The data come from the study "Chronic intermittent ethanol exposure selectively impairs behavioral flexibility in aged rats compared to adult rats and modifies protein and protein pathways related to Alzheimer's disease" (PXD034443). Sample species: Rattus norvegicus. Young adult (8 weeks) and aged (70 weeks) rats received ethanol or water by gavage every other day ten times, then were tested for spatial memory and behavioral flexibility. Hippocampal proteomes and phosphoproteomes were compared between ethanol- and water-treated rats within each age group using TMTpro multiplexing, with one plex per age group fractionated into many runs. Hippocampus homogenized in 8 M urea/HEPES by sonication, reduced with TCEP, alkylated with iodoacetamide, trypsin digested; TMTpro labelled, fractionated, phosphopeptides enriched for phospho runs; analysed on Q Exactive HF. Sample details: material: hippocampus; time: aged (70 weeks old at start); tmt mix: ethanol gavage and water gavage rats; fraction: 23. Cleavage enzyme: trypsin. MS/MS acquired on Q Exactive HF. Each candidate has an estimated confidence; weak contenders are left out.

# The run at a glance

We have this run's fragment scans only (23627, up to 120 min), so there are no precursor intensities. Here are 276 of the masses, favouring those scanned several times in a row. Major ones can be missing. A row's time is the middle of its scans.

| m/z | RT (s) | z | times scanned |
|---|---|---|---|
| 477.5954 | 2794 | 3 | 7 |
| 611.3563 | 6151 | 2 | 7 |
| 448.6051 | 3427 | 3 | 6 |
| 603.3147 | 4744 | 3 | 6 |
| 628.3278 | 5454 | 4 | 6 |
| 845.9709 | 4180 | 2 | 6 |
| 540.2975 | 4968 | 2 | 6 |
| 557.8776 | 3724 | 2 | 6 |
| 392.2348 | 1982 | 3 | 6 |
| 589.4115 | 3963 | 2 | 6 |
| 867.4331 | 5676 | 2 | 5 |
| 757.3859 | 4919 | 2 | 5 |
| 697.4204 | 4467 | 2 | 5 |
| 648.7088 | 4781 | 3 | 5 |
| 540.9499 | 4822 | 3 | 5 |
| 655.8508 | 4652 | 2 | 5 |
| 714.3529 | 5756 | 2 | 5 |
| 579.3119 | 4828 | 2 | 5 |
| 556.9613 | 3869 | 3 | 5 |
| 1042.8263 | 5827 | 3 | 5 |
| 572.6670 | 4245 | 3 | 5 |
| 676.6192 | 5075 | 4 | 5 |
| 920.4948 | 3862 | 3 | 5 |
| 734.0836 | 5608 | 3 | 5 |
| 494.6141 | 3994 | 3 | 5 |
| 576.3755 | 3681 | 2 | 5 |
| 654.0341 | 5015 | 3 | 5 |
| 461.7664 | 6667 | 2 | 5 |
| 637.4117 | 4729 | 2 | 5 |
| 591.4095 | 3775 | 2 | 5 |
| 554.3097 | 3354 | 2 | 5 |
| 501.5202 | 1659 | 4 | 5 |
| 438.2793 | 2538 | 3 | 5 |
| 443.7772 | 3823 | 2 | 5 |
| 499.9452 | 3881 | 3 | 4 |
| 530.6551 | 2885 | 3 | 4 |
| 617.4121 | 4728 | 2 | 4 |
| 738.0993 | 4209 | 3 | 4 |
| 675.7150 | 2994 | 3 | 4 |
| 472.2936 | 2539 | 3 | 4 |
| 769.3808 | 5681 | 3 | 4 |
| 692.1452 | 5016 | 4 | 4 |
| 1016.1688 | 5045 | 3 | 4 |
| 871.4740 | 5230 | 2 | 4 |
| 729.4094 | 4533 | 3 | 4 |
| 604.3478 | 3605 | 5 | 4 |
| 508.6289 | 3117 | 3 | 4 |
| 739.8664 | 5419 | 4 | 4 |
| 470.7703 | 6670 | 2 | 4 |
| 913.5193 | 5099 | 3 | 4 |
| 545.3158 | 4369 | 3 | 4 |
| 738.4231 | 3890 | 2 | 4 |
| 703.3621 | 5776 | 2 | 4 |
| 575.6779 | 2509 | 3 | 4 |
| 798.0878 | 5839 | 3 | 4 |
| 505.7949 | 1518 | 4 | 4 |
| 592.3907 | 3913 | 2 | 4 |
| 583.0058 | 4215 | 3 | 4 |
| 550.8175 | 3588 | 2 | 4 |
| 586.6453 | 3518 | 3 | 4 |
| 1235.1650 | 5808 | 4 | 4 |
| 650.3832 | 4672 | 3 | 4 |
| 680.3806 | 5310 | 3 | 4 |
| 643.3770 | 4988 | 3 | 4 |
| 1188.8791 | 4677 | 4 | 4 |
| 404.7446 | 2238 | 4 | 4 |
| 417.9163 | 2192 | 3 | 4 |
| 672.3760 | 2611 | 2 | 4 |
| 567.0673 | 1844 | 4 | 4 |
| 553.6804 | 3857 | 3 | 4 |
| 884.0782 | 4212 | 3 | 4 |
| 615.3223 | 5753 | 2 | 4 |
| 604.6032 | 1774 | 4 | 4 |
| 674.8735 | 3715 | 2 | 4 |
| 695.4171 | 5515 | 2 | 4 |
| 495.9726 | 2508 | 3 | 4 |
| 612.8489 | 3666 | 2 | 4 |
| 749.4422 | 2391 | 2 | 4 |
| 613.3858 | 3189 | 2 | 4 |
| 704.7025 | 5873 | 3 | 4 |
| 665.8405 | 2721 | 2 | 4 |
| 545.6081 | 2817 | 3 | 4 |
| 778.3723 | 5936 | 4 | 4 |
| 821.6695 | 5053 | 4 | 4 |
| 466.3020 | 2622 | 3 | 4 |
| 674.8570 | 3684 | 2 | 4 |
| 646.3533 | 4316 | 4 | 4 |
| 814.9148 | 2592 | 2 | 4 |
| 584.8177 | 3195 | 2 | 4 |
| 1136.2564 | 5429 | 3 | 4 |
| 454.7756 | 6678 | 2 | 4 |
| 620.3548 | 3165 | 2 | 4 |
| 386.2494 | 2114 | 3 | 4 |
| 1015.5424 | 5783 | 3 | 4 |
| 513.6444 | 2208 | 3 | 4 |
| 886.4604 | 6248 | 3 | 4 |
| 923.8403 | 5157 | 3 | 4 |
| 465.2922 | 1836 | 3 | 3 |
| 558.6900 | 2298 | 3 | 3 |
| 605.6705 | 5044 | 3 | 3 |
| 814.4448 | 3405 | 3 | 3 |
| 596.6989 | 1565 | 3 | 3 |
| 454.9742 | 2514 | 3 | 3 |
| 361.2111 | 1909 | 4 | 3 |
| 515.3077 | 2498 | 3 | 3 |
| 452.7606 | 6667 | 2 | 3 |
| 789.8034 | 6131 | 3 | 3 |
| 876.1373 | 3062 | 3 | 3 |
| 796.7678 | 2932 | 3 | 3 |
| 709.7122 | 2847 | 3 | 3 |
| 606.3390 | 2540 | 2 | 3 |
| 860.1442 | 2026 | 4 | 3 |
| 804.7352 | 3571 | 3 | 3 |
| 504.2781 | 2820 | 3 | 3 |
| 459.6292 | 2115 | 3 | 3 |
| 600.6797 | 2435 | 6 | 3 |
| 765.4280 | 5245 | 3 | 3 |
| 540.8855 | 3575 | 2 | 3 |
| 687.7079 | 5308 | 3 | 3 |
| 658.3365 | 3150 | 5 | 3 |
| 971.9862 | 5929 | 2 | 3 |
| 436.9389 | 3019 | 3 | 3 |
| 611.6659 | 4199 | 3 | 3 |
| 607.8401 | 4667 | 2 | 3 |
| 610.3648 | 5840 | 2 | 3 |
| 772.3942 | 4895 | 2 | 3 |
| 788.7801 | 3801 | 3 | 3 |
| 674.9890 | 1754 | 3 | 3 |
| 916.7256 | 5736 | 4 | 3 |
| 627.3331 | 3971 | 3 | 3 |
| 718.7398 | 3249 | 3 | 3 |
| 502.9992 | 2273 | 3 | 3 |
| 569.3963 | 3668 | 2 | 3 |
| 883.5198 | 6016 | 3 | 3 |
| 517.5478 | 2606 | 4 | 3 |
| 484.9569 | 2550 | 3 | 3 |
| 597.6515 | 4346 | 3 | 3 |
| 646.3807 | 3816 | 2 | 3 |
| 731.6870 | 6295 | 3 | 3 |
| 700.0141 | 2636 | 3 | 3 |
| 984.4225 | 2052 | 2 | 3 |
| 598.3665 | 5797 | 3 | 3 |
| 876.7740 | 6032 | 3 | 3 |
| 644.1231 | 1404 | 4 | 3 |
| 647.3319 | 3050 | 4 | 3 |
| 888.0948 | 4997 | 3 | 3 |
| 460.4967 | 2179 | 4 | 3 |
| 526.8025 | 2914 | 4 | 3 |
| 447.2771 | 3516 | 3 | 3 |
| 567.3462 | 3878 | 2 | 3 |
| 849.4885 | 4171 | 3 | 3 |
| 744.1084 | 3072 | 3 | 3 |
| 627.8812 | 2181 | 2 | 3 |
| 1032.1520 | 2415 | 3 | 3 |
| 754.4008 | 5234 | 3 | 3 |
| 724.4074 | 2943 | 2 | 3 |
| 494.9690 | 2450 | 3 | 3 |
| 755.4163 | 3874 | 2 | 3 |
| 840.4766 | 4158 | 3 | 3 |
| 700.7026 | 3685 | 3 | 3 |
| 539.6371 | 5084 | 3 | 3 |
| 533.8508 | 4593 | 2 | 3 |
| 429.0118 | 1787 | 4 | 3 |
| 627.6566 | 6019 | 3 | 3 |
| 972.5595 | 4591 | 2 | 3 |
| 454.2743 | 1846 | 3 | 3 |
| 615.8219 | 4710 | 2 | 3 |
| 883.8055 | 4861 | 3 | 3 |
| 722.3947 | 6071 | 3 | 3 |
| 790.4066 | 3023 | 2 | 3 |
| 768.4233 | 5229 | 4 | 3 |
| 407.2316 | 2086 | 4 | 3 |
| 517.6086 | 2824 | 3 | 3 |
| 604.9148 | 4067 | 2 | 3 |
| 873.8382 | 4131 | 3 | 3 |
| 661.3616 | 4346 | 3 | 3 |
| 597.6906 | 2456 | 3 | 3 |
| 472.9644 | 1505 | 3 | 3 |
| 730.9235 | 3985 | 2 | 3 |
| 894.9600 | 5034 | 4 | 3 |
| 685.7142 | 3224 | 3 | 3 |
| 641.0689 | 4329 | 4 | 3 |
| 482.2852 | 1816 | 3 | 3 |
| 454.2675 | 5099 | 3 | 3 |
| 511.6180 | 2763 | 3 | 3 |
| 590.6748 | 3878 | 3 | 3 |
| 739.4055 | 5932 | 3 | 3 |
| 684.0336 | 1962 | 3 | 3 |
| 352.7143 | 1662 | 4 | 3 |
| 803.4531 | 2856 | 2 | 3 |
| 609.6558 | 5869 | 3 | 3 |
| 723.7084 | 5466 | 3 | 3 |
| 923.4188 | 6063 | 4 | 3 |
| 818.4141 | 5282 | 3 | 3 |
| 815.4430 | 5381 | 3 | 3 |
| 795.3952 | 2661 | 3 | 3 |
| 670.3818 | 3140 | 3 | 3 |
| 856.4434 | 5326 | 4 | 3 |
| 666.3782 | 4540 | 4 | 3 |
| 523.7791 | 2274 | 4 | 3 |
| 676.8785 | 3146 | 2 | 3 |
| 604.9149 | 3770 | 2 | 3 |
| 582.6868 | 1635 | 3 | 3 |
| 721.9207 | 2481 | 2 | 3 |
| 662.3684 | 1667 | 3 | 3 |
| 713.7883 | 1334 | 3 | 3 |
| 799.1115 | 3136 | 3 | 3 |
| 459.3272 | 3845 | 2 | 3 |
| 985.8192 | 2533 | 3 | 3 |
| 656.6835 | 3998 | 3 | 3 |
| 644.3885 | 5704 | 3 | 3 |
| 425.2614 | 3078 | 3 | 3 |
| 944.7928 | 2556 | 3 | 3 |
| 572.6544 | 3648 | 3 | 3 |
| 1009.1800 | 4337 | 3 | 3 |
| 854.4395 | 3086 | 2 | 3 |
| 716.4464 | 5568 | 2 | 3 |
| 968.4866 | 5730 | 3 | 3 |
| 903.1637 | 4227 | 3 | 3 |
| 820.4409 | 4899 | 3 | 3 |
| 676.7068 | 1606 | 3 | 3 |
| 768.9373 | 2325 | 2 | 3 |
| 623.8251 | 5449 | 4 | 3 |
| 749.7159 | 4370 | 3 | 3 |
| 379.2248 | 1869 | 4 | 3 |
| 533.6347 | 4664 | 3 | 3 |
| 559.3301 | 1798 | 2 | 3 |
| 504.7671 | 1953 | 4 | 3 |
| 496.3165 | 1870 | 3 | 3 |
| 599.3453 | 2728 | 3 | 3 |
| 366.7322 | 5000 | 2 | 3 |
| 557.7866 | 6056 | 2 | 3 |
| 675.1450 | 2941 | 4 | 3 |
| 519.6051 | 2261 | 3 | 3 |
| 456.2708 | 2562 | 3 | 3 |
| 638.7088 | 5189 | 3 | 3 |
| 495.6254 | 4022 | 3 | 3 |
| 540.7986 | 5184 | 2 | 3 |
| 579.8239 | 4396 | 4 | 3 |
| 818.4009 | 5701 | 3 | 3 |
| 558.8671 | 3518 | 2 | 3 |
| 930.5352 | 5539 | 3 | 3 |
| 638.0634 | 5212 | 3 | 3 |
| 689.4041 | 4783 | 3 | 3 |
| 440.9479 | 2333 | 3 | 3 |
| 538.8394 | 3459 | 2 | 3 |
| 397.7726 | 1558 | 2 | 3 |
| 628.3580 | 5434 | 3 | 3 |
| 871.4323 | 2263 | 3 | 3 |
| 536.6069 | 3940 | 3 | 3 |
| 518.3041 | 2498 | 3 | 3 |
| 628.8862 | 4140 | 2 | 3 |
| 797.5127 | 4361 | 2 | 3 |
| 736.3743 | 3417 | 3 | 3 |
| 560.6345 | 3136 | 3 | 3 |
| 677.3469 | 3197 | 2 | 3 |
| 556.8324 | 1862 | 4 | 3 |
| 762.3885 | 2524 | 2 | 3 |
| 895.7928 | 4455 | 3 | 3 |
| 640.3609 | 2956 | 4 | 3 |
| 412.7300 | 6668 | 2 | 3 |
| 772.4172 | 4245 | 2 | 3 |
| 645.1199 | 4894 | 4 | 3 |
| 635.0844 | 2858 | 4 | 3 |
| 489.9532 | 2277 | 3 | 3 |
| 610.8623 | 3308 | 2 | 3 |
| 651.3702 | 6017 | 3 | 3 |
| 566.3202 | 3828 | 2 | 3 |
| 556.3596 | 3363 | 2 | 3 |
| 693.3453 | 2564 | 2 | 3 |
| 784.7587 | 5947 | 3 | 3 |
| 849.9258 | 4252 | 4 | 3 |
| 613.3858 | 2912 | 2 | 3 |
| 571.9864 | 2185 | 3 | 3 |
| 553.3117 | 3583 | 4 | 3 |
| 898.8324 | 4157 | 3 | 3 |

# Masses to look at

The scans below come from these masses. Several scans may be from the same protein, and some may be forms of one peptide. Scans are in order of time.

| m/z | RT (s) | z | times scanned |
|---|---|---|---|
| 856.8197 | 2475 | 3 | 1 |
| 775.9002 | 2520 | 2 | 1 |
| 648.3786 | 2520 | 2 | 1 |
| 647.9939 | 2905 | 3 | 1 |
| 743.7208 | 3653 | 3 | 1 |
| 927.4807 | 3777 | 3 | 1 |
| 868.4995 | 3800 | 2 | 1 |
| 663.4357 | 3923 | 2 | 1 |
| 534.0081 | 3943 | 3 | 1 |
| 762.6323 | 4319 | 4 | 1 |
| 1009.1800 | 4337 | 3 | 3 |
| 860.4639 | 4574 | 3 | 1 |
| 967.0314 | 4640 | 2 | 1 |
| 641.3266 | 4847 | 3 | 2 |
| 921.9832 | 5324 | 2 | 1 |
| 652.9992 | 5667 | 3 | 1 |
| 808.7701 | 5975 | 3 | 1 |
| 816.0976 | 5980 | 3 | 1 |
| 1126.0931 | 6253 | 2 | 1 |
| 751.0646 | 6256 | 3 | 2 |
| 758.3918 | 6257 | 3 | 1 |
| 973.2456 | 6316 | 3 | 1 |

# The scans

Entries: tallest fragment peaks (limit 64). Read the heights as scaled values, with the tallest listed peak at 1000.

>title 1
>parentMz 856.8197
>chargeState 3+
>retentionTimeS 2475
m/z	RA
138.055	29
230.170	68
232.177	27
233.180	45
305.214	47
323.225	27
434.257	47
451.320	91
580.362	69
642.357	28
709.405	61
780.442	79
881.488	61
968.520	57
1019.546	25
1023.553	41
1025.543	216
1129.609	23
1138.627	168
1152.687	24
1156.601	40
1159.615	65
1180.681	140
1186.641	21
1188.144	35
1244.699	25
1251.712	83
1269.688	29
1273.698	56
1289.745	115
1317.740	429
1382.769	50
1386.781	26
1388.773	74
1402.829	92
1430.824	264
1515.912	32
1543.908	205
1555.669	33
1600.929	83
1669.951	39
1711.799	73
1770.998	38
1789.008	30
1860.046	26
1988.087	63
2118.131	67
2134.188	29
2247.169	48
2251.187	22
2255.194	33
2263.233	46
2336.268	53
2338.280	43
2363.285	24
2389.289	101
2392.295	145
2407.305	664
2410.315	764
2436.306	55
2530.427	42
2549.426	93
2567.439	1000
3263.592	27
Peak assignments: 451.320 [y1] | 580.362 [y2] | 709.405 [y3] | 780.442 [y4] | 881.488 [y5] | 968.520 [y6] | 1025.543 [y7] | 1138.627 [y8] | 1251.712 [y9] | 1388.773 [y10] | 434.257 [b1] | 1180.681 [b5] | 1317.740 [b6] | 1430.824 [b7] | 1543.908 [b8] | 1600.929 [b9] | 1789.008 [b11] | 1860.046 [b12] | 2118.131 [b14] | 1669.951 [b10-H2O] | 1770.998 [b11-H2O] | 1152.687 [a5] | 1289.745 [a6] | 1402.829 [a7] | 1515.912 [a8] | 305.214 [whole tag]
Assignment: (tmtpro)-EANK(tmtpro)EHLLGSTAEEK(tmtpro), 99%
Source protein: Eukaryotic translation elongation factor 1 epsilon 1 (Eef1e1, A0A8I6A4G8)

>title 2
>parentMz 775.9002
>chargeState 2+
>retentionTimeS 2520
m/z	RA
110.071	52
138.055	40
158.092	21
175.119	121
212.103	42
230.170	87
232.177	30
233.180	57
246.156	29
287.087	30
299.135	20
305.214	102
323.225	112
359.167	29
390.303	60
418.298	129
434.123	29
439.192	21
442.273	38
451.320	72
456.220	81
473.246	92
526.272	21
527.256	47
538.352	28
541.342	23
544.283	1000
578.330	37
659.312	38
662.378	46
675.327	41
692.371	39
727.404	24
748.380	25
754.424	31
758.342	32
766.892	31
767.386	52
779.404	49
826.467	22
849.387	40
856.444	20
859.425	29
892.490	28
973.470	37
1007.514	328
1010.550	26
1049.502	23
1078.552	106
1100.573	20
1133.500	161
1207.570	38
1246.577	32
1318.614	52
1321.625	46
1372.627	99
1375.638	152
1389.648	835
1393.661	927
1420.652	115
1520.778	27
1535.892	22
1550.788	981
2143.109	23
Peak assignments: 175.119 [y1] | 473.246 [y4] | 544.283 [y5] | 659.312 [y6] | 859.425 [y8] | 973.470 [y9] | 1133.500 [y10] | 418.298 [b1] | 578.330 [b2] | 692.371 [b3] | 779.404 [b4] | 892.490 [b5] | 1007.514 [b6] | 1078.552 [b7] | 158.092 [y1-NH3] | 359.167 [y3-NH3] | 456.220 [y4-NH3] | 526.272 [y5-H2O] | 527.256 [y5-NH3] | 390.303 [a1] | 766.892 [precursor-H2O++] | 767.386 [precursor-NH3++] | 1550.788 [precursor] | 299.135 [int. PNS] | 305.214 [whole tag]
Assignment: (tmtpro)-IC(cam)NSLDAPNSR, 99%
Source protein: Netrin receptor UNC5B (Unc5b, O08722)

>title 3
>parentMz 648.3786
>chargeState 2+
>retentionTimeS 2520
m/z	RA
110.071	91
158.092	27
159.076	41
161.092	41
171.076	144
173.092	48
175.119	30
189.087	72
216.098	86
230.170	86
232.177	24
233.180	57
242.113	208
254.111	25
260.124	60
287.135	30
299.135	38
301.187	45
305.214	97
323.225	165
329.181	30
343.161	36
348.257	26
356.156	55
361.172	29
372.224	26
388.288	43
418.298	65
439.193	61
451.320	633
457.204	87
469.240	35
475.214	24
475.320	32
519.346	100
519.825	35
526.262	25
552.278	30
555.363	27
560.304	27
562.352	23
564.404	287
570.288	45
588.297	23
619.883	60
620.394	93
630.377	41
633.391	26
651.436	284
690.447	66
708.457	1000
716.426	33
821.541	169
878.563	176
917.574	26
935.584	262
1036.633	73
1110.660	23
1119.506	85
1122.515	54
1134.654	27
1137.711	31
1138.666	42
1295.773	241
Peak assignments: 451.320 [y1] | 564.404 [y2] | 651.436 [y3] | 708.457 [y4] | 821.541 [y5] | 878.563 [y6] | 935.584 [y7] | 1036.633 [y8] | 189.087 [b2] | 260.124 [b3] | 361.172 [b4] | 475.214 [b6] | 588.297 [b7] | 690.447 [y4-H2O] | 917.574 [y7-H2O] | 171.076 [b2-H2O] | 242.113 [b3-H2O] | 343.161 [b4-H2O] | 457.204 [b6-H2O] | 570.288 [b7-H2O] | 161.092 [a2] | 560.304 [a7] | 159.076 [int. SA] | 173.092 [int. AT] | 216.098 [int. TGG] | 287.135 [int. ATGG] | 329.181 [int. TGGL] | 305.214 [whole tag]
Assignment: TSATGGLGSIK(tmtpro), 99%
Source protein: Neurofibromin (Nf1, P97526)

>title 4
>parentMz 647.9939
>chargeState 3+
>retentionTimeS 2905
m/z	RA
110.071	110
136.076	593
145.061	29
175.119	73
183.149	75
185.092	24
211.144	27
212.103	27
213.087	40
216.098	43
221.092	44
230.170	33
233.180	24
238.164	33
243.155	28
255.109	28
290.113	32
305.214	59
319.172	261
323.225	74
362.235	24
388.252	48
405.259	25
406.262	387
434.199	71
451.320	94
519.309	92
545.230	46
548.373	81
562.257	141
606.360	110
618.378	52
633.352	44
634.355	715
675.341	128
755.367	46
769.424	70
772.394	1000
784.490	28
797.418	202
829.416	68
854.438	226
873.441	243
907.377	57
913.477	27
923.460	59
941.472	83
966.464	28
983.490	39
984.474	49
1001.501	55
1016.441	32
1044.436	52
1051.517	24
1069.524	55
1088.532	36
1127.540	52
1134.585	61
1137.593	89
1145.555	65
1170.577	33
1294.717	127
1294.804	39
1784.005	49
Peak assignments: 175.119 [y1] | 319.172 [y3] | 434.199 [y4] | 562.257 [y5] | 675.341 [y6] | 772.394 [y7] | 873.441 [y8] | 1001.501 [y9] | 1088.532 [y10] | 1145.555 [y11] | 406.262 [b1] | 634.355 [b3] | 797.418 [b4] | 854.438 [b5] | 941.472 [b6] | 1069.524 [b7] | 1170.577 [b8] | 545.230 [y5-NH3] | 755.367 [y7-NH3] | 983.490 [y9-H2O] | 984.474 [y9-NH3] | 1127.540 [y11-H2O] | 923.460 [b6-H2O] | 1051.517 [b7-H2O] | 606.360 [a3] | 769.424 [a4] | 913.477 [a6] | 145.061 [int. GS] | 183.149 [int. PL-CO] | 211.144 [int. PL] | 216.098 [int. SQ] | 221.092 [int. YG] | 136.076 [imm. Y] | 305.214 [whole tag]
Assignment: (tmtpro)-TPMYGSQTPLQDGSR, 99%
Source protein: Transcription elongation factor SPT5 (Supt5h, A0A8I5ZR84)

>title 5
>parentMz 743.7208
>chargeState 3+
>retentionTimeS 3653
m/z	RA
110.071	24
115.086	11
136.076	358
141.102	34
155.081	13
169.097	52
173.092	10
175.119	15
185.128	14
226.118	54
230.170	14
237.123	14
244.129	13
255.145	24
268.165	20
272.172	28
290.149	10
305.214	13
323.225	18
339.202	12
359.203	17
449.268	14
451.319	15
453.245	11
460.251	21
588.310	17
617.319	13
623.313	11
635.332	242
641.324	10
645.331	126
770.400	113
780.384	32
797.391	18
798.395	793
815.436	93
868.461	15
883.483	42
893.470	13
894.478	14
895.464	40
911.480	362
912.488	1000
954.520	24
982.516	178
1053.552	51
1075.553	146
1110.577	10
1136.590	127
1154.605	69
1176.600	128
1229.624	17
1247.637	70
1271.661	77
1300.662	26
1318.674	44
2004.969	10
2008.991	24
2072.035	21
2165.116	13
Peak assignments: 175.119 [y1] | 272.172 [y2] | 359.203 [y3] | 460.251 [y4] | 588.310 [y5] | 645.331 [y6] | 815.436 [y8] | 912.488 [y9] | 1075.553 [y10] | 1176.600 [y11] | 1247.637 [y12] | 1318.674 [y13] | 623.313 [y18+++] | 449.268 [b2] | 635.332 [b4] | 798.395 [b5] | 911.480 [b6] | 982.516 [b7] | 1053.552 [b8] | 1154.605 [b9] | 255.145 [y2-NH3] | 894.478 [y9-H2O] | 895.464 [y9-NH3] | 1229.624 [y12-H2O] | 1300.662 [y13-H2O] | 617.319 [b4-H2O] | 780.384 [b5-H2O] | 893.470 [b6-H2O] | 1136.590 [b9-H2O] | 770.400 [a5] | 883.483 [a6] | 954.520 [a7] | 141.102 [int. PA-CO] | 155.081 [int. AT-H2O] | 169.097 [int. PA] | 173.092 [int. AT] | 185.128 [int. LA] | 226.118 [int. AAT-H2O] | 244.129 [int. AAT] | 268.165 [int. PAV] | 453.245 [int. PAVGQ] | 136.076 [imm. Y] | 305.214 [whole tag]
Assignment: (tmtpro)-GSEGYLAATYPAVGQTSPR, 99%
Source protein: Neurofibromin (Nf1, P97526)

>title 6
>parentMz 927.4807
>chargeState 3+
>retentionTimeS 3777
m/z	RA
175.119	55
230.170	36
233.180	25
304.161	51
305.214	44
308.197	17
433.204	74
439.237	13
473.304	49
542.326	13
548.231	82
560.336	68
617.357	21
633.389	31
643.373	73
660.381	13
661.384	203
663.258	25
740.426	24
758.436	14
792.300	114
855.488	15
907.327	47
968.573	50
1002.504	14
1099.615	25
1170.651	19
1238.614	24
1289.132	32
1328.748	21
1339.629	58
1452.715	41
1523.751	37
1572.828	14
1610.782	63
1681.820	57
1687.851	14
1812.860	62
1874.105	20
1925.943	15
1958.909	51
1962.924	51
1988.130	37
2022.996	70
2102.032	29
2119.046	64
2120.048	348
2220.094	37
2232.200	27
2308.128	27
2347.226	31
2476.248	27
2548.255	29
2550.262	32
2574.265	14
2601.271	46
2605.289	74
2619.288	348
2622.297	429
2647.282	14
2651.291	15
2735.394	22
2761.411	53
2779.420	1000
Peak assignments: none
Assignment: unassigned

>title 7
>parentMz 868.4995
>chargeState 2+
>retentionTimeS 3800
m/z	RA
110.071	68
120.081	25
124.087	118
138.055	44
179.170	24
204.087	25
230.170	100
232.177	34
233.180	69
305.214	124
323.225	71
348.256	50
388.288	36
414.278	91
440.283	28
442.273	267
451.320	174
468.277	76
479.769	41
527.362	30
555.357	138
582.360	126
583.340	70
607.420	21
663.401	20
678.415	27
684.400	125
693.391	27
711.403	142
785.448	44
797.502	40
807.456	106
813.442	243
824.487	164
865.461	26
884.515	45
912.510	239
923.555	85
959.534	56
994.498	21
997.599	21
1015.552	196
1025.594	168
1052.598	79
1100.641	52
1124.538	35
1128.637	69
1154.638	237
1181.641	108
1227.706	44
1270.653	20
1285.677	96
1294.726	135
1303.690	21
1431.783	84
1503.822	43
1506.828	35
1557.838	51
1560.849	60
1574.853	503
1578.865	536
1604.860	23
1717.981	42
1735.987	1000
Peak assignments: 451.320 [y1] | 582.360 [y2] | 711.403 [y3] | 824.487 [y4] | 923.555 [y5] | 1052.598 [y6] | 1181.641 [y7] | 1294.726 [y8] | 442.273 [b1] | 555.357 [b2] | 684.400 [b3] | 813.442 [b4] | 912.510 [b5] | 1025.594 [b6] | 1154.638 [b7] | 1285.677 [b8] | 693.391 [y3-H2O] | 807.456 [y4-NH3] | 414.278 [a1] | 527.362 [a2] | 785.448 [a4] | 884.515 [a5] | 997.599 [a6] | 1735.987 [precursor] | 110.071 [imm. H] | 305.214 [whole tag]
Assignment: (tmtpro)-HLEEVLEMK(tmtpro), 99%
Source protein: ELKS/Rab6-interacting/CAST family member 1 (Erc1, Q811U3)

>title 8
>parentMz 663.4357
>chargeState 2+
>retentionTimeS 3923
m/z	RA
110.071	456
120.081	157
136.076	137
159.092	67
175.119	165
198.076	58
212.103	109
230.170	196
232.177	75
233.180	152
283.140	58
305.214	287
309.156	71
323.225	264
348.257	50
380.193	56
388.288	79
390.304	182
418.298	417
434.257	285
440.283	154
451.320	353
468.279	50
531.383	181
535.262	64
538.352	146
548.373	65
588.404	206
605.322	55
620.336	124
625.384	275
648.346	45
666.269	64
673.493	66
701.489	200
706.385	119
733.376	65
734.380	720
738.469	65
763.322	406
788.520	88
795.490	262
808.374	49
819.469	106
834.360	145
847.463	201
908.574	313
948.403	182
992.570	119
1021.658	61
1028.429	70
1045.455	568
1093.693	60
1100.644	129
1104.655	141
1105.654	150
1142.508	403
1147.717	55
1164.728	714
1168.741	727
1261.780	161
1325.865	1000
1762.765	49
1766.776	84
Peak assignments: 451.320 [y1] | 538.352 [y2] | 625.384 [y3] | 738.469 [y4] | 795.490 [y5] | 908.574 [y6] | 418.298 [b1] | 531.383 [b2] | 588.404 [b3] | 701.489 [b4] | 788.520 [b5] | 390.304 [a1] | 673.493 [a4] | 1325.865 [precursor] | 305.214 [whole tag]
Assignment: (tmtpro)-ILGISSK(tmtpro), 75%; or (tmtpro)-ILGLSSK(tmtpro), 10%; or (tmtpro)-LIGLSSK(tmtpro), 10%
Source protein: Proline-, glutamic acid- and leucine-rich protein 1 (Pelp1, Q56B11)
Probable co-eluting peptide: (tmtpro)-EWNLPPNAPAC(cam)MER, charge 3, m/z 663.66; its peaks: 175.119 [y1] | 620.336 [b2] | 666.269 [y5] | 734.380 [b3] | 763.322 [y6] | 834.360 [y7] | 847.463 [b4] | 948.403 [y8] | 1045.455 [y9] | 1142.508 [y10]

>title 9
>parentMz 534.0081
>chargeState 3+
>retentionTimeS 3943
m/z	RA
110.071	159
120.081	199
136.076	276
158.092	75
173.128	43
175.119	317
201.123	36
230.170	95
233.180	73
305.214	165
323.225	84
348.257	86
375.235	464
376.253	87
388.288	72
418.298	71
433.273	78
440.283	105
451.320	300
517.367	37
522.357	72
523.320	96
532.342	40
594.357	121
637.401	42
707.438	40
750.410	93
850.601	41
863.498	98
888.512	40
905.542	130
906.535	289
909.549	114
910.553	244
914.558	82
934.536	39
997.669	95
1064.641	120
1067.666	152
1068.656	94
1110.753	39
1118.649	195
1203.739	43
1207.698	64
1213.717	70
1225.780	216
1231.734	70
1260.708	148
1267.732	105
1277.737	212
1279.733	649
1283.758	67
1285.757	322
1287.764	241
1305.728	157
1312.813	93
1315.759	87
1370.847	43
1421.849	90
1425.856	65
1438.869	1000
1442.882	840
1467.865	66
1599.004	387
Peak assignments: 175.119 [y1] | 375.235 [y3] | 750.410 [y6] | 863.498 [y7] | 850.601 [b2] | 997.669 [b3] | 1110.753 [b4] | 1225.780 [b5] | 1312.813 [b6] | 158.092 [y1-NH3] | 120.081 [imm. F] | 305.214 [whole tag]
Assignment: (tmtpro)-K(tmtpro)LFLDSLR, 99%
Source protein: Neurofibromin (Nf1, P97526)

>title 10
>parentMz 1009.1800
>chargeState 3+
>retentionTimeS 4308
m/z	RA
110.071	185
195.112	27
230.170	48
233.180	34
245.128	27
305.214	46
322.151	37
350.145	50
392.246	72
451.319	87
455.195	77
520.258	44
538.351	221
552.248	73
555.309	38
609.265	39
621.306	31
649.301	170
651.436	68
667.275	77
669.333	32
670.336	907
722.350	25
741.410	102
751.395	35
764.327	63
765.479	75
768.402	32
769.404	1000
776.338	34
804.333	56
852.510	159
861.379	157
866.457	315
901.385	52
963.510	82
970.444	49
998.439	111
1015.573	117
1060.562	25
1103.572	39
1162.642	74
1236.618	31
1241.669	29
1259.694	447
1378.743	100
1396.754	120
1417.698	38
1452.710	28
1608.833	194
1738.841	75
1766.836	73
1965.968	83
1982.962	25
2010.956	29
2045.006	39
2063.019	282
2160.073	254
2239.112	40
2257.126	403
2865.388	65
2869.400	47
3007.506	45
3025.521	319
Peak assignments: 451.319 [y1] | 538.351 [y2] | 651.436 [y3] | 765.479 [y4] | 852.510 [y5] | 1015.573 [y6] | 1162.642 [y7] | 1259.694 [y8] | 1396.754 [y9] | 1608.833 [y11] | 1965.968 [y14] | 2063.019 [y15] | 2160.073 [y16] | 2257.126 [y17] | 392.246 [b1] | 555.309 [b2] | 670.336 [b3] | 769.404 [b4] | 866.457 [b5] | 963.510 [b6] | 1060.562 [b7] | 1417.698 [b10] | 1766.836 [b13] | 2010.956 [b15] | 1378.743 [y9-H2O] | 2045.006 [y15-H2O] | 2239.112 [y17-H2O] | 751.395 [b4-H2O] | 741.410 [a4] | 1738.841 [a13] | 1982.962 [a15] | 3025.521 [precursor] | 195.112 [int. PP] | 245.128 [int. PF] | 350.145 [int. PDH] | 455.195 [int. PPME] | 520.258 [int. PPPPM] | 552.248 [int. PPPME] | 609.265 [int. PFYSN] | 649.301 [int. PPPPME] | 667.275 [int. PPMEPD] | 722.350 [int. PFYSNI] | 110.071 [imm. H] | 305.214 [whole tag]
Assignment: (tmtpro)-SYDVPPPPMEPDHPFYSNISK(tmtpro), 99%
Source protein: Phosphoglycerate mutase 1 (Pgam1, P25113)

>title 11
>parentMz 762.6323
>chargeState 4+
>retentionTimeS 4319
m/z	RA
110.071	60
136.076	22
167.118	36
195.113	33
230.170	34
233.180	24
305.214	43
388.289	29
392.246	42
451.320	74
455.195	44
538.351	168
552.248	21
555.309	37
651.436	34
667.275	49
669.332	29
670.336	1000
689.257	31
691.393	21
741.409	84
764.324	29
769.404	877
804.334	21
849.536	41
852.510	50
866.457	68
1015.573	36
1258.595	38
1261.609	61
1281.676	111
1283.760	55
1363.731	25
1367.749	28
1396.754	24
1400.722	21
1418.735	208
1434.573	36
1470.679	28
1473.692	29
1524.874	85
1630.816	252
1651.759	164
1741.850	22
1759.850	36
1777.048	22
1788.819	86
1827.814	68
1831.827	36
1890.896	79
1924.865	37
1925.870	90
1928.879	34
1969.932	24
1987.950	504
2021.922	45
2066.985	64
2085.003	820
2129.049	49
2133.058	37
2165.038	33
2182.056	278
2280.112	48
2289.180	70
Compared with scan 10, the neutral mass is about 21.98 Da heavier. Shared peaks include that scan's b4, b5, y1, y2, y3, y5, y6 and y9. Moved by the same mass: scan 10's b13 to 1788.819, y11 to 1630.816, y14 to 1987.950, y15 to 2085.003, y16 to 2182.056.
Peak assignments: 451.320 [y1] | 538.351 [y2] | 651.436 [y3] | 852.510 [y5] | 1015.573 [y6] | 1396.754 [y9] | 1630.816 [y11] | 1759.850 [y12] | 1890.896 [y13] | 1987.950 [y14] | 2085.003 [y15] | 2182.056 [y16] | 392.246 [b1] | 555.309 [b2] | 670.336 [b3] | 769.404 [b4] | 866.457 [b5] | 1651.759 [b12] | 1788.819 [b13] | 1741.850 [y12-H2O] | 1969.932 [y14-H2O] | 2066.985 [y15-H2O] | 2165.038 [y16-NH3] | 741.409 [a4] | 167.118 [int. PP-CO] | 195.113 [int. PP] | 455.195 [int. PPME] | 552.248 [int. PPPME] | 689.257 [int. PPMEPD(na)] | 110.071 [imm. H] | 136.076 [imm. Y] | 305.214 [whole tag]
Assignment: (tmtpro)-SYDVPPPPMEPDHPFYSNISK(tmtpro) and a sodium ion in place of a proton (+21.982 Da), position not fixed by the fragments, 90%
Source protein: Phosphoglycerate mutase 1 (Pgam1, P25113)

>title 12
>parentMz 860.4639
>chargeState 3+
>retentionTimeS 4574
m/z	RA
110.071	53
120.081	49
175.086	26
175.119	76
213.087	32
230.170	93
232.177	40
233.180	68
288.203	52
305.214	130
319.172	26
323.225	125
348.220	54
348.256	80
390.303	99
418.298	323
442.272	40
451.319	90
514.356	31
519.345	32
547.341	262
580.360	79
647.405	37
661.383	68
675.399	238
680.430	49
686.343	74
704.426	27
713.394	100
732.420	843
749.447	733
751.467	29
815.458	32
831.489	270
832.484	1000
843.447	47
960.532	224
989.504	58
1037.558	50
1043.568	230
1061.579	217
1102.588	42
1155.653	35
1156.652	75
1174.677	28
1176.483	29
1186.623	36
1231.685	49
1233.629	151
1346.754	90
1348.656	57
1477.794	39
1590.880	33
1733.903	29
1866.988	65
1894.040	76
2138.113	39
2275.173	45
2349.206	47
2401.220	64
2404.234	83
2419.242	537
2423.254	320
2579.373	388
Peak assignments: 175.119 [y1] | 288.203 [y2] | 713.394 [y6] | 989.504 [y8] | 1102.588 [y9] | 1233.629 [y10] | 1348.656 [y11] | 1894.040 [y13] | 2138.113 [y15] | 442.272 [b1] | 686.343 [b3] | 1346.754 [b6] | 1477.794 [b7] | 1590.880 [b8] | 1866.988 [b10] | 2275.173 [b14-NH3] | 2579.373 [precursor] | 110.071 [imm. H] | 120.081 [imm. F] | 305.214 [whole tag]
Assignment: (tmtpro)-HEDLK(tmtpro)DMLEFPAQELR, 90%
Source protein: Transcription elongation factor SPT5 (Supt5h, A0A8I5ZR84)

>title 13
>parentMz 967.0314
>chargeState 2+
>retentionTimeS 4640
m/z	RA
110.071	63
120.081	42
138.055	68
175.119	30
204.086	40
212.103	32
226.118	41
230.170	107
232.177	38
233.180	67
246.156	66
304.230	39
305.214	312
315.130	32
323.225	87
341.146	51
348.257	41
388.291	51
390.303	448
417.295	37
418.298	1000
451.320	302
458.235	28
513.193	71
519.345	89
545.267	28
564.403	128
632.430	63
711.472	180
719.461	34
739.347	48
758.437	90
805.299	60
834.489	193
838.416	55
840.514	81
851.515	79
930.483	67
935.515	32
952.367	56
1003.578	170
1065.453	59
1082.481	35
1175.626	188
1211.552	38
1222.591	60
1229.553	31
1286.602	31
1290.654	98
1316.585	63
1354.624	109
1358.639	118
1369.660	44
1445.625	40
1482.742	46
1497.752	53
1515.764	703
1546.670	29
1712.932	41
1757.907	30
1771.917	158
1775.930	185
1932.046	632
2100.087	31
Peak assignments: 451.320 [y1] | 564.403 [y2] | 711.472 [y3] | 840.514 [y4] | 1003.578 [y5] | 1175.626 [y7] | 1290.654 [y8] | 1515.764 [y10] | 418.298 [b1] | 758.437 [b4] | 930.483 [b6] | 1222.591 [b8] | 1369.660 [b9] | 1482.742 [b10] | 1497.752 [y10-H2O] | 390.303 [a1] | 226.118 [int. PQ] | 341.146 [int. PQD] | 513.193 [int. PQDGD] | 120.081 [imm. F] | 305.214 [whole tag]
Assignment: (tmtpro)-IPQDGDYEFLK(tmtpro), 99%
Source protein: non-specific serine/threonine protein kinase (Stk4, A0A8I5Y708)

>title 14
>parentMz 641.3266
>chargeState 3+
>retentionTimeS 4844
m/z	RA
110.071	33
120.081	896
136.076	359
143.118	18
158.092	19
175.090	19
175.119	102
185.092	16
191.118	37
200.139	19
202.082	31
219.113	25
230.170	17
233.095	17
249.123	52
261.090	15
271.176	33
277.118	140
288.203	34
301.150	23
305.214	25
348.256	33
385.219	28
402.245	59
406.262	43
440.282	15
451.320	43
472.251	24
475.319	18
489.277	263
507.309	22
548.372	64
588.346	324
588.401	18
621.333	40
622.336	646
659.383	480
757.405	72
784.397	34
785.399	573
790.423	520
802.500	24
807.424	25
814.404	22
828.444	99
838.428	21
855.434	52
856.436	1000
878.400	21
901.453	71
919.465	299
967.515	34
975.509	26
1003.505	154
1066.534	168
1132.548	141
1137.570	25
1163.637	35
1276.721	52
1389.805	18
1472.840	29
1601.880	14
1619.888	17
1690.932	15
Peak assignments: 175.119 [y1] | 288.203 [y2] | 402.245 [y3] | 489.277 [y4] | 588.346 [y5] | 659.383 [y6] | 790.423 [y7] | 919.465 [y8] | 1066.534 [y9] | 1137.570 [y10] | 406.262 [b1] | 507.309 [b2] | 622.336 [b3] | 785.399 [b4] | 856.436 [b5] | 1003.505 [b6] | 1132.548 [b7] | 158.092 [y1-NH3] | 271.176 [y2-NH3] | 385.219 [y3-NH3] | 472.251 [y4-NH3] | 901.453 [y8-H2O] | 838.428 [b5-H2O] | 757.405 [a4] | 828.444 [a5] | 975.509 [a6] | 191.118 [int. AF-CO] | 202.082 [int. SN] | 219.113 [int. AF] | 233.095 [int. EM-CO] | 249.123 [int. FE-CO] | 261.090 [int. EM] | 277.118 [int. FE] | 301.150 [int. VSN] | 120.081 [imm. F] | 136.076 [imm. Y] | 305.214 [whole tag]
Assignment: (tmtpro)-TTDYAFEMAVSNIR, 99%
Source protein: Hydroxyacid-oxoacid transhydrogenase, mitochondrial (Adhfe1, Q4QQW3)

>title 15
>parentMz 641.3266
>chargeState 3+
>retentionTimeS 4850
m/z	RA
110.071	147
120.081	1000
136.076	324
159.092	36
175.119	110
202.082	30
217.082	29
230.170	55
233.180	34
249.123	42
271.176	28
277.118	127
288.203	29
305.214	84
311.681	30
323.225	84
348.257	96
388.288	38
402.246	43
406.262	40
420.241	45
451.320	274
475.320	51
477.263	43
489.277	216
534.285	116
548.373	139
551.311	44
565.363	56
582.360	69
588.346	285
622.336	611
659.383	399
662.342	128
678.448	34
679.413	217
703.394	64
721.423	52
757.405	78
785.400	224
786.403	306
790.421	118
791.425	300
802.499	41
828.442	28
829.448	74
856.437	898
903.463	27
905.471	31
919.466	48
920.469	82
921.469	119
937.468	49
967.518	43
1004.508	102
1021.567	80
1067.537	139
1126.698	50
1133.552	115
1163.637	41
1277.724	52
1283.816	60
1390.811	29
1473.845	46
Same precursor as scan 14 and at about the same time. Recurring here: that scan's y1, y2, y3, y4, y5, y6, y7 and y8.
Peak assignments: 175.119 [y1] | 288.203 [y2] | 402.246 [y3] | 489.277 [y4] | 588.346 [y5] | 659.383 [y6] | 790.421 [y7] | 919.466 [y8] | 406.262 [b1] | 622.336 [b3] | 785.400 [b4] | 856.437 [b5] | 271.176 [y2-NH3] | 757.405 [a4] | 828.442 [a5] | 202.082 [int. SN] | 217.082 [int. TD] | 249.123 [int. FE-CO] | 277.118 [int. FE] | 120.081 [imm. F] | 136.076 [imm. Y] | 305.214 [whole tag]
Assignment: (tmtpro)-TTDYAFEMAVSNIR, 99%
Source protein: Hydroxyacid-oxoacid transhydrogenase, mitochondrial (Adhfe1, Q4QQW3)

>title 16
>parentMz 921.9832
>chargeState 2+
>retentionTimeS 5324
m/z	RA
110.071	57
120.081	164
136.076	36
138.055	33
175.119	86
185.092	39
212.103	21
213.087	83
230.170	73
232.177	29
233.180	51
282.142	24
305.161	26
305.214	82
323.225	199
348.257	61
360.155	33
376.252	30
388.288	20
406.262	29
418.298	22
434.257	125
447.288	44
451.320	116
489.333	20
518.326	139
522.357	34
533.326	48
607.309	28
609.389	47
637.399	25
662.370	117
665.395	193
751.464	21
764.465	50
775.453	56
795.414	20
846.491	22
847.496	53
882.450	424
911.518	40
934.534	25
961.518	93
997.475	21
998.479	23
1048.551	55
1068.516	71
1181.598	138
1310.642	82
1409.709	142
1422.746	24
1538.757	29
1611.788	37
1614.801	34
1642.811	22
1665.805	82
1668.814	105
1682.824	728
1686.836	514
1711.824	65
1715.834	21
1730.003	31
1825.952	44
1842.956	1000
Peak assignments: 175.119 [y1] | 795.414 [y6] | 882.450 [y7] | 997.475 [y8] | 1068.516 [y9] | 1181.598 [y10] | 1310.642 [y11] | 1409.709 [y12] | 434.257 [b1] | 533.326 [b2] | 662.370 [b3] | 775.453 [b4] | 846.491 [b5] | 961.518 [b6] | 1048.551 [b7] | 305.161 [y2-NH3] | 406.262 [a1] | 1842.956 [precursor] | 120.081 [imm. F] | 305.214 [whole tag] | 998.479 [y8 13C]
Assignment: (tmtpro)-EVELADSMQTLFR, 99%
Source protein: Neurofibromin (Nf1, P97526)

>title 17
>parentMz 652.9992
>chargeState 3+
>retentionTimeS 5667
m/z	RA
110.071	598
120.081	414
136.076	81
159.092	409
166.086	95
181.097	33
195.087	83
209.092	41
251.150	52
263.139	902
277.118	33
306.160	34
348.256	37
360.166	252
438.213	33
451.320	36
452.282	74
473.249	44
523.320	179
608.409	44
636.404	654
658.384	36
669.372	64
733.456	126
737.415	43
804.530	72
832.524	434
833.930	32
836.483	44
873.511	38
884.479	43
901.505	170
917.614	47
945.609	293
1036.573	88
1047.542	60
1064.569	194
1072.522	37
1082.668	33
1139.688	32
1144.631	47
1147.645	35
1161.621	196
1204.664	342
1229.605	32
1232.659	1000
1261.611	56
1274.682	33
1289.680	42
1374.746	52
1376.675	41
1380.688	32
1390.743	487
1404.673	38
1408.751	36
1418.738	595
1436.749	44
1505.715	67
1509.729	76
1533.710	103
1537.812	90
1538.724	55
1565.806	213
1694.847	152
Peak assignments: 166.086 [y1] | 263.139 [y2] | 901.505 [b5] | 1064.569 [b6] | 1161.621 [b7] | 1232.659 [b8] | 1418.738 [b9] | 1565.806 [b10] | 1694.847 [b11] | 658.384 [b3-NH3] | 884.479 [b5-NH3] | 1047.542 [b6-NH3] | 873.511 [a5] | 1036.573 [a6] | 1204.664 [a8] | 1390.743 [a9] | 1537.812 [a10] | 277.118 [int. FE] | 120.081 [imm. F] | 136.076 [imm. Y] | 159.092 [imm. W]
Assignment: (tmtpro)-DRVPEYPAWFEPF, 99%
Source protein: Protein unc-13 homolog A (Unc13a, Q62768)

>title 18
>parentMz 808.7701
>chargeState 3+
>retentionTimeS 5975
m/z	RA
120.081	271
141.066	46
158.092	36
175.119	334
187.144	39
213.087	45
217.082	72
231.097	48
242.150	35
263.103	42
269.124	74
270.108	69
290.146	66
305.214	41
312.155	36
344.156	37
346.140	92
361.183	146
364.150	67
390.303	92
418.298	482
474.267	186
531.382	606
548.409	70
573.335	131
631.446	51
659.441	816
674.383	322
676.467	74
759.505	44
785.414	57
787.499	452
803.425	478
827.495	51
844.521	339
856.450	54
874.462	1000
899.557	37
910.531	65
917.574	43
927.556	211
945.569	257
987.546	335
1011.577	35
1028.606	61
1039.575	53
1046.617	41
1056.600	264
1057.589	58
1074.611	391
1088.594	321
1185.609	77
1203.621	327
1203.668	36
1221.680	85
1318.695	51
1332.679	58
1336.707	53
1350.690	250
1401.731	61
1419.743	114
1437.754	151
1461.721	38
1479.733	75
Peak assignments: 175.119 [y1] | 290.146 [y2] | 361.183 [y3] | 474.267 [y4] | 573.335 [y5] | 674.383 [y6] | 803.425 [y7] | 874.462 [y8] | 987.546 [y9] | 1088.594 [y10] | 1203.621 [y11] | 1350.690 [y12] | 1479.733 [y13] | 418.298 [b1] | 531.382 [b2] | 659.441 [b3] | 787.499 [b4] | 844.521 [b5] | 945.569 [b6] | 1074.611 [b7] | 1221.680 [b8] | 1336.707 [b9] | 1437.754 [b10] | 158.092 [y1-NH3] | 344.156 [y3-NH3] | 785.414 [y7-H2O] | 856.450 [y8-H2O] | 1185.609 [y11-H2O] | 1332.679 [y12-H2O] | 1461.721 [y13-H2O] | 827.495 [b5-NH3] | 927.556 [b6-H2O] | 1056.600 [b7-H2O] | 1057.589 [b7-NH3] | 1203.668 [b8-H2O] | 1318.695 [b9-H2O] | 1419.743 [b10-H2O] | 390.303 [a1] | 631.446 [a3] | 759.505 [a4] | 917.574 [a6] | 1046.617 [a7] | 213.087 [int. TE-H2O] | 217.082 [int. DT] | 231.097 [int. TE] | 242.150 [int. LQ] | 263.103 [int. FD] | 346.140 [int. FDT-H2O] | 364.150 [int. FDT] | 120.081 [imm. F] | 305.214 [whole tag]
Assignment: (tmtpro)-ILQQGTEFDTLAETVLADR, 99%
Source protein: Neurofibromin (Nf1, P97526)

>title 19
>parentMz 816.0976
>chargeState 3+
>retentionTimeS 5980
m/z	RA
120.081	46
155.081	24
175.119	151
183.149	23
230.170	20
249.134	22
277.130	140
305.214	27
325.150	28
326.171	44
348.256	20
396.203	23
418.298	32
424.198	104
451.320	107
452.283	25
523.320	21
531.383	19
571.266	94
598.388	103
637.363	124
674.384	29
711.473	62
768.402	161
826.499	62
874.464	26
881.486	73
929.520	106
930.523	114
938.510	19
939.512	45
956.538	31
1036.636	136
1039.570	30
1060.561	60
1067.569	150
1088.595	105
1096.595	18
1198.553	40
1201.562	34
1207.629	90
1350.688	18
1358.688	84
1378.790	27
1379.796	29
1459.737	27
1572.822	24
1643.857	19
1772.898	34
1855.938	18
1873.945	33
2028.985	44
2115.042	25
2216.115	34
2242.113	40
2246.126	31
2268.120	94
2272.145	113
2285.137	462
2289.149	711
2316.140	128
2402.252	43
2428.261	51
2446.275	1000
Compared with scan 18, this peptide measures about 21.98 Da heavier. Shared peaks include scan 18's b1, b2, y1, y6, y8, y10 and y12. Moved by the same mass: scan 18's b7 to 1096.595, b9 to 1358.688, b10 to 1459.737.
Peak assignments: 175.119 [y1] | 674.384 [y6] | 874.464 [y8] | 1088.595 [y10] | 1350.688 [y12] | 2028.985 [y18] | 418.298 [b1] | 531.383 [b2] | 1096.595 [b7] | 1358.688 [b9] | 1459.737 [b10] | 1572.822 [b11] | 1643.857 [b12] | 1772.898 [b13] | 1873.945 [b14] | 2272.145 [b18] | 1855.938 [b14-H2O] | 2446.275 [precursor] | 120.081 [imm. F] | 305.214 [whole tag]
Assignment: (tmtpro)-ILQQGTEFDTLAETVLADR with a sodium ion in place of a proton (+21.982 Da) (unlocalised), 90%
Source protein: Neurofibromin (Nf1, P97526)

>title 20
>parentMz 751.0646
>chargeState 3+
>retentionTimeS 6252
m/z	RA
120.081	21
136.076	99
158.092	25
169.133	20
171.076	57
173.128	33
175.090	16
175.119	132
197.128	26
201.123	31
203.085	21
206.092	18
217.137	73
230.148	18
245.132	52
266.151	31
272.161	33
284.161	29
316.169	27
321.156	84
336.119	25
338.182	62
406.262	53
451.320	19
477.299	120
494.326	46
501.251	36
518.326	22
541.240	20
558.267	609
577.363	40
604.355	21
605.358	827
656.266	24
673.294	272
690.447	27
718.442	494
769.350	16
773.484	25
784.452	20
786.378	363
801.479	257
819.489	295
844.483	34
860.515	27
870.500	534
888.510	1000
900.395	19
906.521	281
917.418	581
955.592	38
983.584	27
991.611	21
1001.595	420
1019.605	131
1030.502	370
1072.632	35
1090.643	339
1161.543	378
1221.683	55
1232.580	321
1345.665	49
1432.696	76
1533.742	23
Peak assignments: 175.119 [y1] | 338.182 [y2] | 501.251 [y3] | 558.267 [y4] | 673.294 [y5] | 786.378 [y6] | 917.418 [y7] | 1030.502 [y8] | 1161.543 [y9] | 1232.580 [y10] | 1345.665 [y11] | 1432.696 [y12] | 1533.742 [y13] | 406.262 [b1] | 477.299 [b2] | 605.358 [b3] | 718.442 [b4] | 819.489 [b5] | 906.521 [b6] | 1019.605 [b7] | 1090.643 [b8] | 1221.683 [b9] | 158.092 [y1-NH3] | 321.156 [y2-NH3] | 541.240 [y4-NH3] | 656.266 [y5-NH3] | 769.350 [y6-NH3] | 900.395 [y7-NH3] | 801.479 [b5-H2O] | 888.510 [b6-H2O] | 1001.595 [b7-H2O] | 1072.632 [b8-H2O] | 577.363 [a3] | 690.447 [a4] | 991.611 [a7] | 173.128 [int. SL-CO] | 175.090 [int. AM-CO] | 201.123 [int. SL] | 203.085 [int. AM] | 217.137 [int. ML-CO] | 245.132 [int. ML] | 272.161 [int. SLA] | 316.169 [int. LAM] | 336.119 [int. DGY] | 136.076 [imm. Y]
Assignment: (tmtpro)-TAQLTSLAMLMLDGYYR, 99%
Source protein: Phosphatidylinositol-3,5-bisphosphate 3-phosphatase MTMR2 (Mtmr2, A6JN73)

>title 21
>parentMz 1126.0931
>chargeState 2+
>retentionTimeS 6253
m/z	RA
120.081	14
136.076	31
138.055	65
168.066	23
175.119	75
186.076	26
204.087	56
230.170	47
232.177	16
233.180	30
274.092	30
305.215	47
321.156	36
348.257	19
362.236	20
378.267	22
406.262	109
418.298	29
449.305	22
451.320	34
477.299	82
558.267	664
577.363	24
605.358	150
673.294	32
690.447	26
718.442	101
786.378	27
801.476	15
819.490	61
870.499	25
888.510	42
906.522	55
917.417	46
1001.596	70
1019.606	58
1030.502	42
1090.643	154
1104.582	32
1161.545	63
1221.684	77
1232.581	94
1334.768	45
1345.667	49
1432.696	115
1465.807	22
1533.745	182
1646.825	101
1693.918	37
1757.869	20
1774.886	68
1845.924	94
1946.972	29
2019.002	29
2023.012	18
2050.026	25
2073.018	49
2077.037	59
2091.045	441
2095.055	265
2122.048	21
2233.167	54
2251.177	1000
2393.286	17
The same neutral mass as scan 20, in a different charge state and at about the same time. Recurring here: scan 20's y6, y7, y8, y9, y10, y11, y12 and y13.
Peak assignments: 175.119 [y1] | 558.267 [y4] | 673.294 [y5] | 786.378 [y6] | 917.417 [y7] | 1030.502 [y8] | 1161.545 [y9] | 1232.581 [y10] | 1345.667 [y11] | 1432.696 [y12] | 1533.745 [y13] | 1646.825 [y14] | 1774.886 [y15] | 1845.924 [y16] | 406.262 [b1] | 477.299 [b2] | 605.358 [b3] | 718.442 [b4] | 819.490 [b5] | 906.522 [b6] | 1019.606 [b7] | 1090.643 [b8] | 1221.684 [b9] | 1334.768 [b10] | 1465.807 [b11] | 1693.918 [b13] | 321.156 [y2-NH3] | 1757.869 [y15-NH3] | 801.476 [b5-H2O] | 888.510 [b6-H2O] | 1001.596 [b7-H2O] | 378.267 [a1] | 449.305 [a2] | 577.363 [a3] | 690.447 [a4] | 2251.177 [precursor] | 136.076 [imm. Y] | 305.215 [whole tag]
Assignment: (tmtpro)-TAQLTSLAMLMLDGYYR, 99%
Source protein: Phosphatidylinositol-3,5-bisphosphate 3-phosphatase MTMR2 (Mtmr2, A6JN73)

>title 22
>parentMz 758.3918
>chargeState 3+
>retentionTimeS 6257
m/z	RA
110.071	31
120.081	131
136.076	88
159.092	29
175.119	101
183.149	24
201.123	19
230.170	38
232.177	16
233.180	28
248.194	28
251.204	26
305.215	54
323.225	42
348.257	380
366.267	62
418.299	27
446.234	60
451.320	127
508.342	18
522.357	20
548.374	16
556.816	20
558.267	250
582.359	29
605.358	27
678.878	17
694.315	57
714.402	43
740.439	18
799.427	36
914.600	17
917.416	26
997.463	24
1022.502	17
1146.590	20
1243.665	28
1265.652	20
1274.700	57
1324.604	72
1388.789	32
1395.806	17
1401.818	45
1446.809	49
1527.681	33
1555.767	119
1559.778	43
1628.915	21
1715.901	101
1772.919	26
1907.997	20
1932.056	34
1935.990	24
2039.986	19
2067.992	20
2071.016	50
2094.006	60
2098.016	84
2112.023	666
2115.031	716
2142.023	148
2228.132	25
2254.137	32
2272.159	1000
Peak assignments: none
Assignment: no reliable match

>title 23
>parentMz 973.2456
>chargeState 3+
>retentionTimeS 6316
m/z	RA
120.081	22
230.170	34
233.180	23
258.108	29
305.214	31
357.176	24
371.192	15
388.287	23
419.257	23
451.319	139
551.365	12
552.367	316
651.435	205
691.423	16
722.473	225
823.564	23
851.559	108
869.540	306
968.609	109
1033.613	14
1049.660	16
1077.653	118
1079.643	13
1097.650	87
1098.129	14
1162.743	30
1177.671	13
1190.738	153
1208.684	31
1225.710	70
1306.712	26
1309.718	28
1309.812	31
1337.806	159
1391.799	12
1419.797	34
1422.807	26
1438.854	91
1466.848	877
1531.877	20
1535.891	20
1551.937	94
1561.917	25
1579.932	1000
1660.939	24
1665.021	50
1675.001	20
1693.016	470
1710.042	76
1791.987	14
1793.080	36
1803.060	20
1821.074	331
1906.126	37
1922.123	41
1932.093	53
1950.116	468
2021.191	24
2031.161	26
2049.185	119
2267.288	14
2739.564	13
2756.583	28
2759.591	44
Peak assignments: 451.319 [y1] | 552.367 [y2] | 651.435 [y3] | 722.473 [y4] | 869.540 [y5] | 968.609 [y6] | 1097.650 [y7] | 1225.710 [y8] | 419.257 [b1] | 851.559 [b2] | 1077.653 [b4] | 1190.738 [b5] | 1337.806 [b6] | 1466.848 [b7] | 1579.932 [b8] | 1693.016 [b9] | 1821.074 [b10] | 1950.116 [b11] | 2049.185 [b12] | 2267.288 [b14] | 1079.643 [y7-H2O] | 1208.684 [y8-NH3] | 1561.917 [b8-H2O] | 1675.001 [b9-H2O] | 1803.060 [b10-H2O] | 1932.093 [b11-H2O] | 2031.161 [b12-H2O] | 823.564 [a2] | 1049.660 [a4] | 1162.743 [a5] | 1309.812 [a6] | 1438.854 [a7] | 1551.937 [a8] | 1665.021 [a9] | 1793.080 [a10] | 1922.123 [a11] | 2021.191 [a12] | 258.108 [int. QE] | 357.176 [int. QEV] | 371.192 [int. IQE] | 120.081 [imm. F] | 305.214 [whole tag]
Assignment: (tmtpro)-NK(tmtpro)PEIFELIQEVFAVTK(tmtpro), 99%
Source protein: Protein unc-13 homolog A (Unc13a, Q62768)

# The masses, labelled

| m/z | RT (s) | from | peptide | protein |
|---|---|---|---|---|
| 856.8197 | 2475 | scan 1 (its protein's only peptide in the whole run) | (tmtpro)-EANK(tmtpro)EHLLGSTAEEK(tmtpro) | Eef1e1 (rests on one peptide) |
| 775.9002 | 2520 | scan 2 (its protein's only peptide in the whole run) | (tmtpro)-IC(cam)NSLDAPNSR | Unc5b (rests on one peptide) |
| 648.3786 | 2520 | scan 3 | TSATGGLGSIK(tmtpro) | Nf1 |
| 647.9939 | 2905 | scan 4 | (tmtpro)-TPMYGSQTPLQDGSR | Supt5h |
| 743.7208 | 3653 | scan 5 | (tmtpro)-GSEGYLAATYPAVGQTSPR | Nf1 |
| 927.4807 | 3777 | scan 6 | unknown | - |
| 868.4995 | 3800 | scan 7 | (tmtpro)-HLEEVLEMK(tmtpro) | Erc1 |
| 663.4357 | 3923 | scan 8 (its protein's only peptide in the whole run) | (tmtpro)-ILGISSK(tmtpro) (I or L uncertain) | Pelp1 (rests on one peptide) |
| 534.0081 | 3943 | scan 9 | (tmtpro)-K(tmtpro)LFLDSLR | Nf1 |
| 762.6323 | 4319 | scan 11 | (tmtpro)-SYDVPPPPMEPDHPFYSNISK(tmtpro), carrying a sodium ion in place of a proton (+21.982 Da) at an undetermined site | Pgam1 |
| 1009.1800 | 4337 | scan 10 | (tmtpro)-SYDVPPPPMEPDHPFYSNISK(tmtpro) | Pgam1 |
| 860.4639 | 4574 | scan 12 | (tmtpro)-HEDLK(tmtpro)DMLEFPAQELR | Supt5h |
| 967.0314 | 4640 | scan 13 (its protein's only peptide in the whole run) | (tmtpro)-IPQDGDYEFLK(tmtpro) | Stk4 (rests on one peptide) |
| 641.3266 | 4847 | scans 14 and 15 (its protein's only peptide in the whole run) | (tmtpro)-TTDYAFEMAVSNIR | Adhfe1 (rests on one peptide) |
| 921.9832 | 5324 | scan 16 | (tmtpro)-EVELADSMQTLFR | Nf1 |
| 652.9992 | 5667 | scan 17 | (tmtpro)-DRVPEYPAWFEPF | Unc13a |
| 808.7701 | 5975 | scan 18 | (tmtpro)-ILQQGTEFDTLAETVLADR | Nf1 |
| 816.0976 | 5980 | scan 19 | (tmtpro)-ILQQGTEFDTLAETVLADR with a sodium ion in place of a proton (+21.982 Da) (unlocalised) | Nf1 |
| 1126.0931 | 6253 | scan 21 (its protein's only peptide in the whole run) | (tmtpro)-TAQLTSLAMLMLDGYYR | Mtmr2 (rests on one peptide) |
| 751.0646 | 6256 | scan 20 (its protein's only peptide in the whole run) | (tmtpro)-TAQLTSLAMLMLDGYYR | Mtmr2 (rests on one peptide) |
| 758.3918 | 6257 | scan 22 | unknown | - |
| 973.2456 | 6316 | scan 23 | (tmtpro)-NK(tmtpro)PEIFELIQEVFAVTK(tmtpro) | Unc13a |

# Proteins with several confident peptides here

- Scans 3, 5, 9, 16, 18 and 19: 5 peptides of Neurofibromin (Nf1, P97526). These scans cover residues 297-304, 1188-1206, 1266-1278, 1998-2008 and 2480-2498 of its 2820 residues.
- Scans 4 and 12: 2 peptides of Transcription elongation factor SPT5 (Supt5h, A0A8I5ZR84). These scans cover residues 453-468 and 859-873 of its 1163 residues.
- Scans 17 and 23: 2 peptides of Protein unc-13 homolog A (Unc13a, Q62768). These scans cover residues 650-666 and 1149-1161 of its 1735 residues.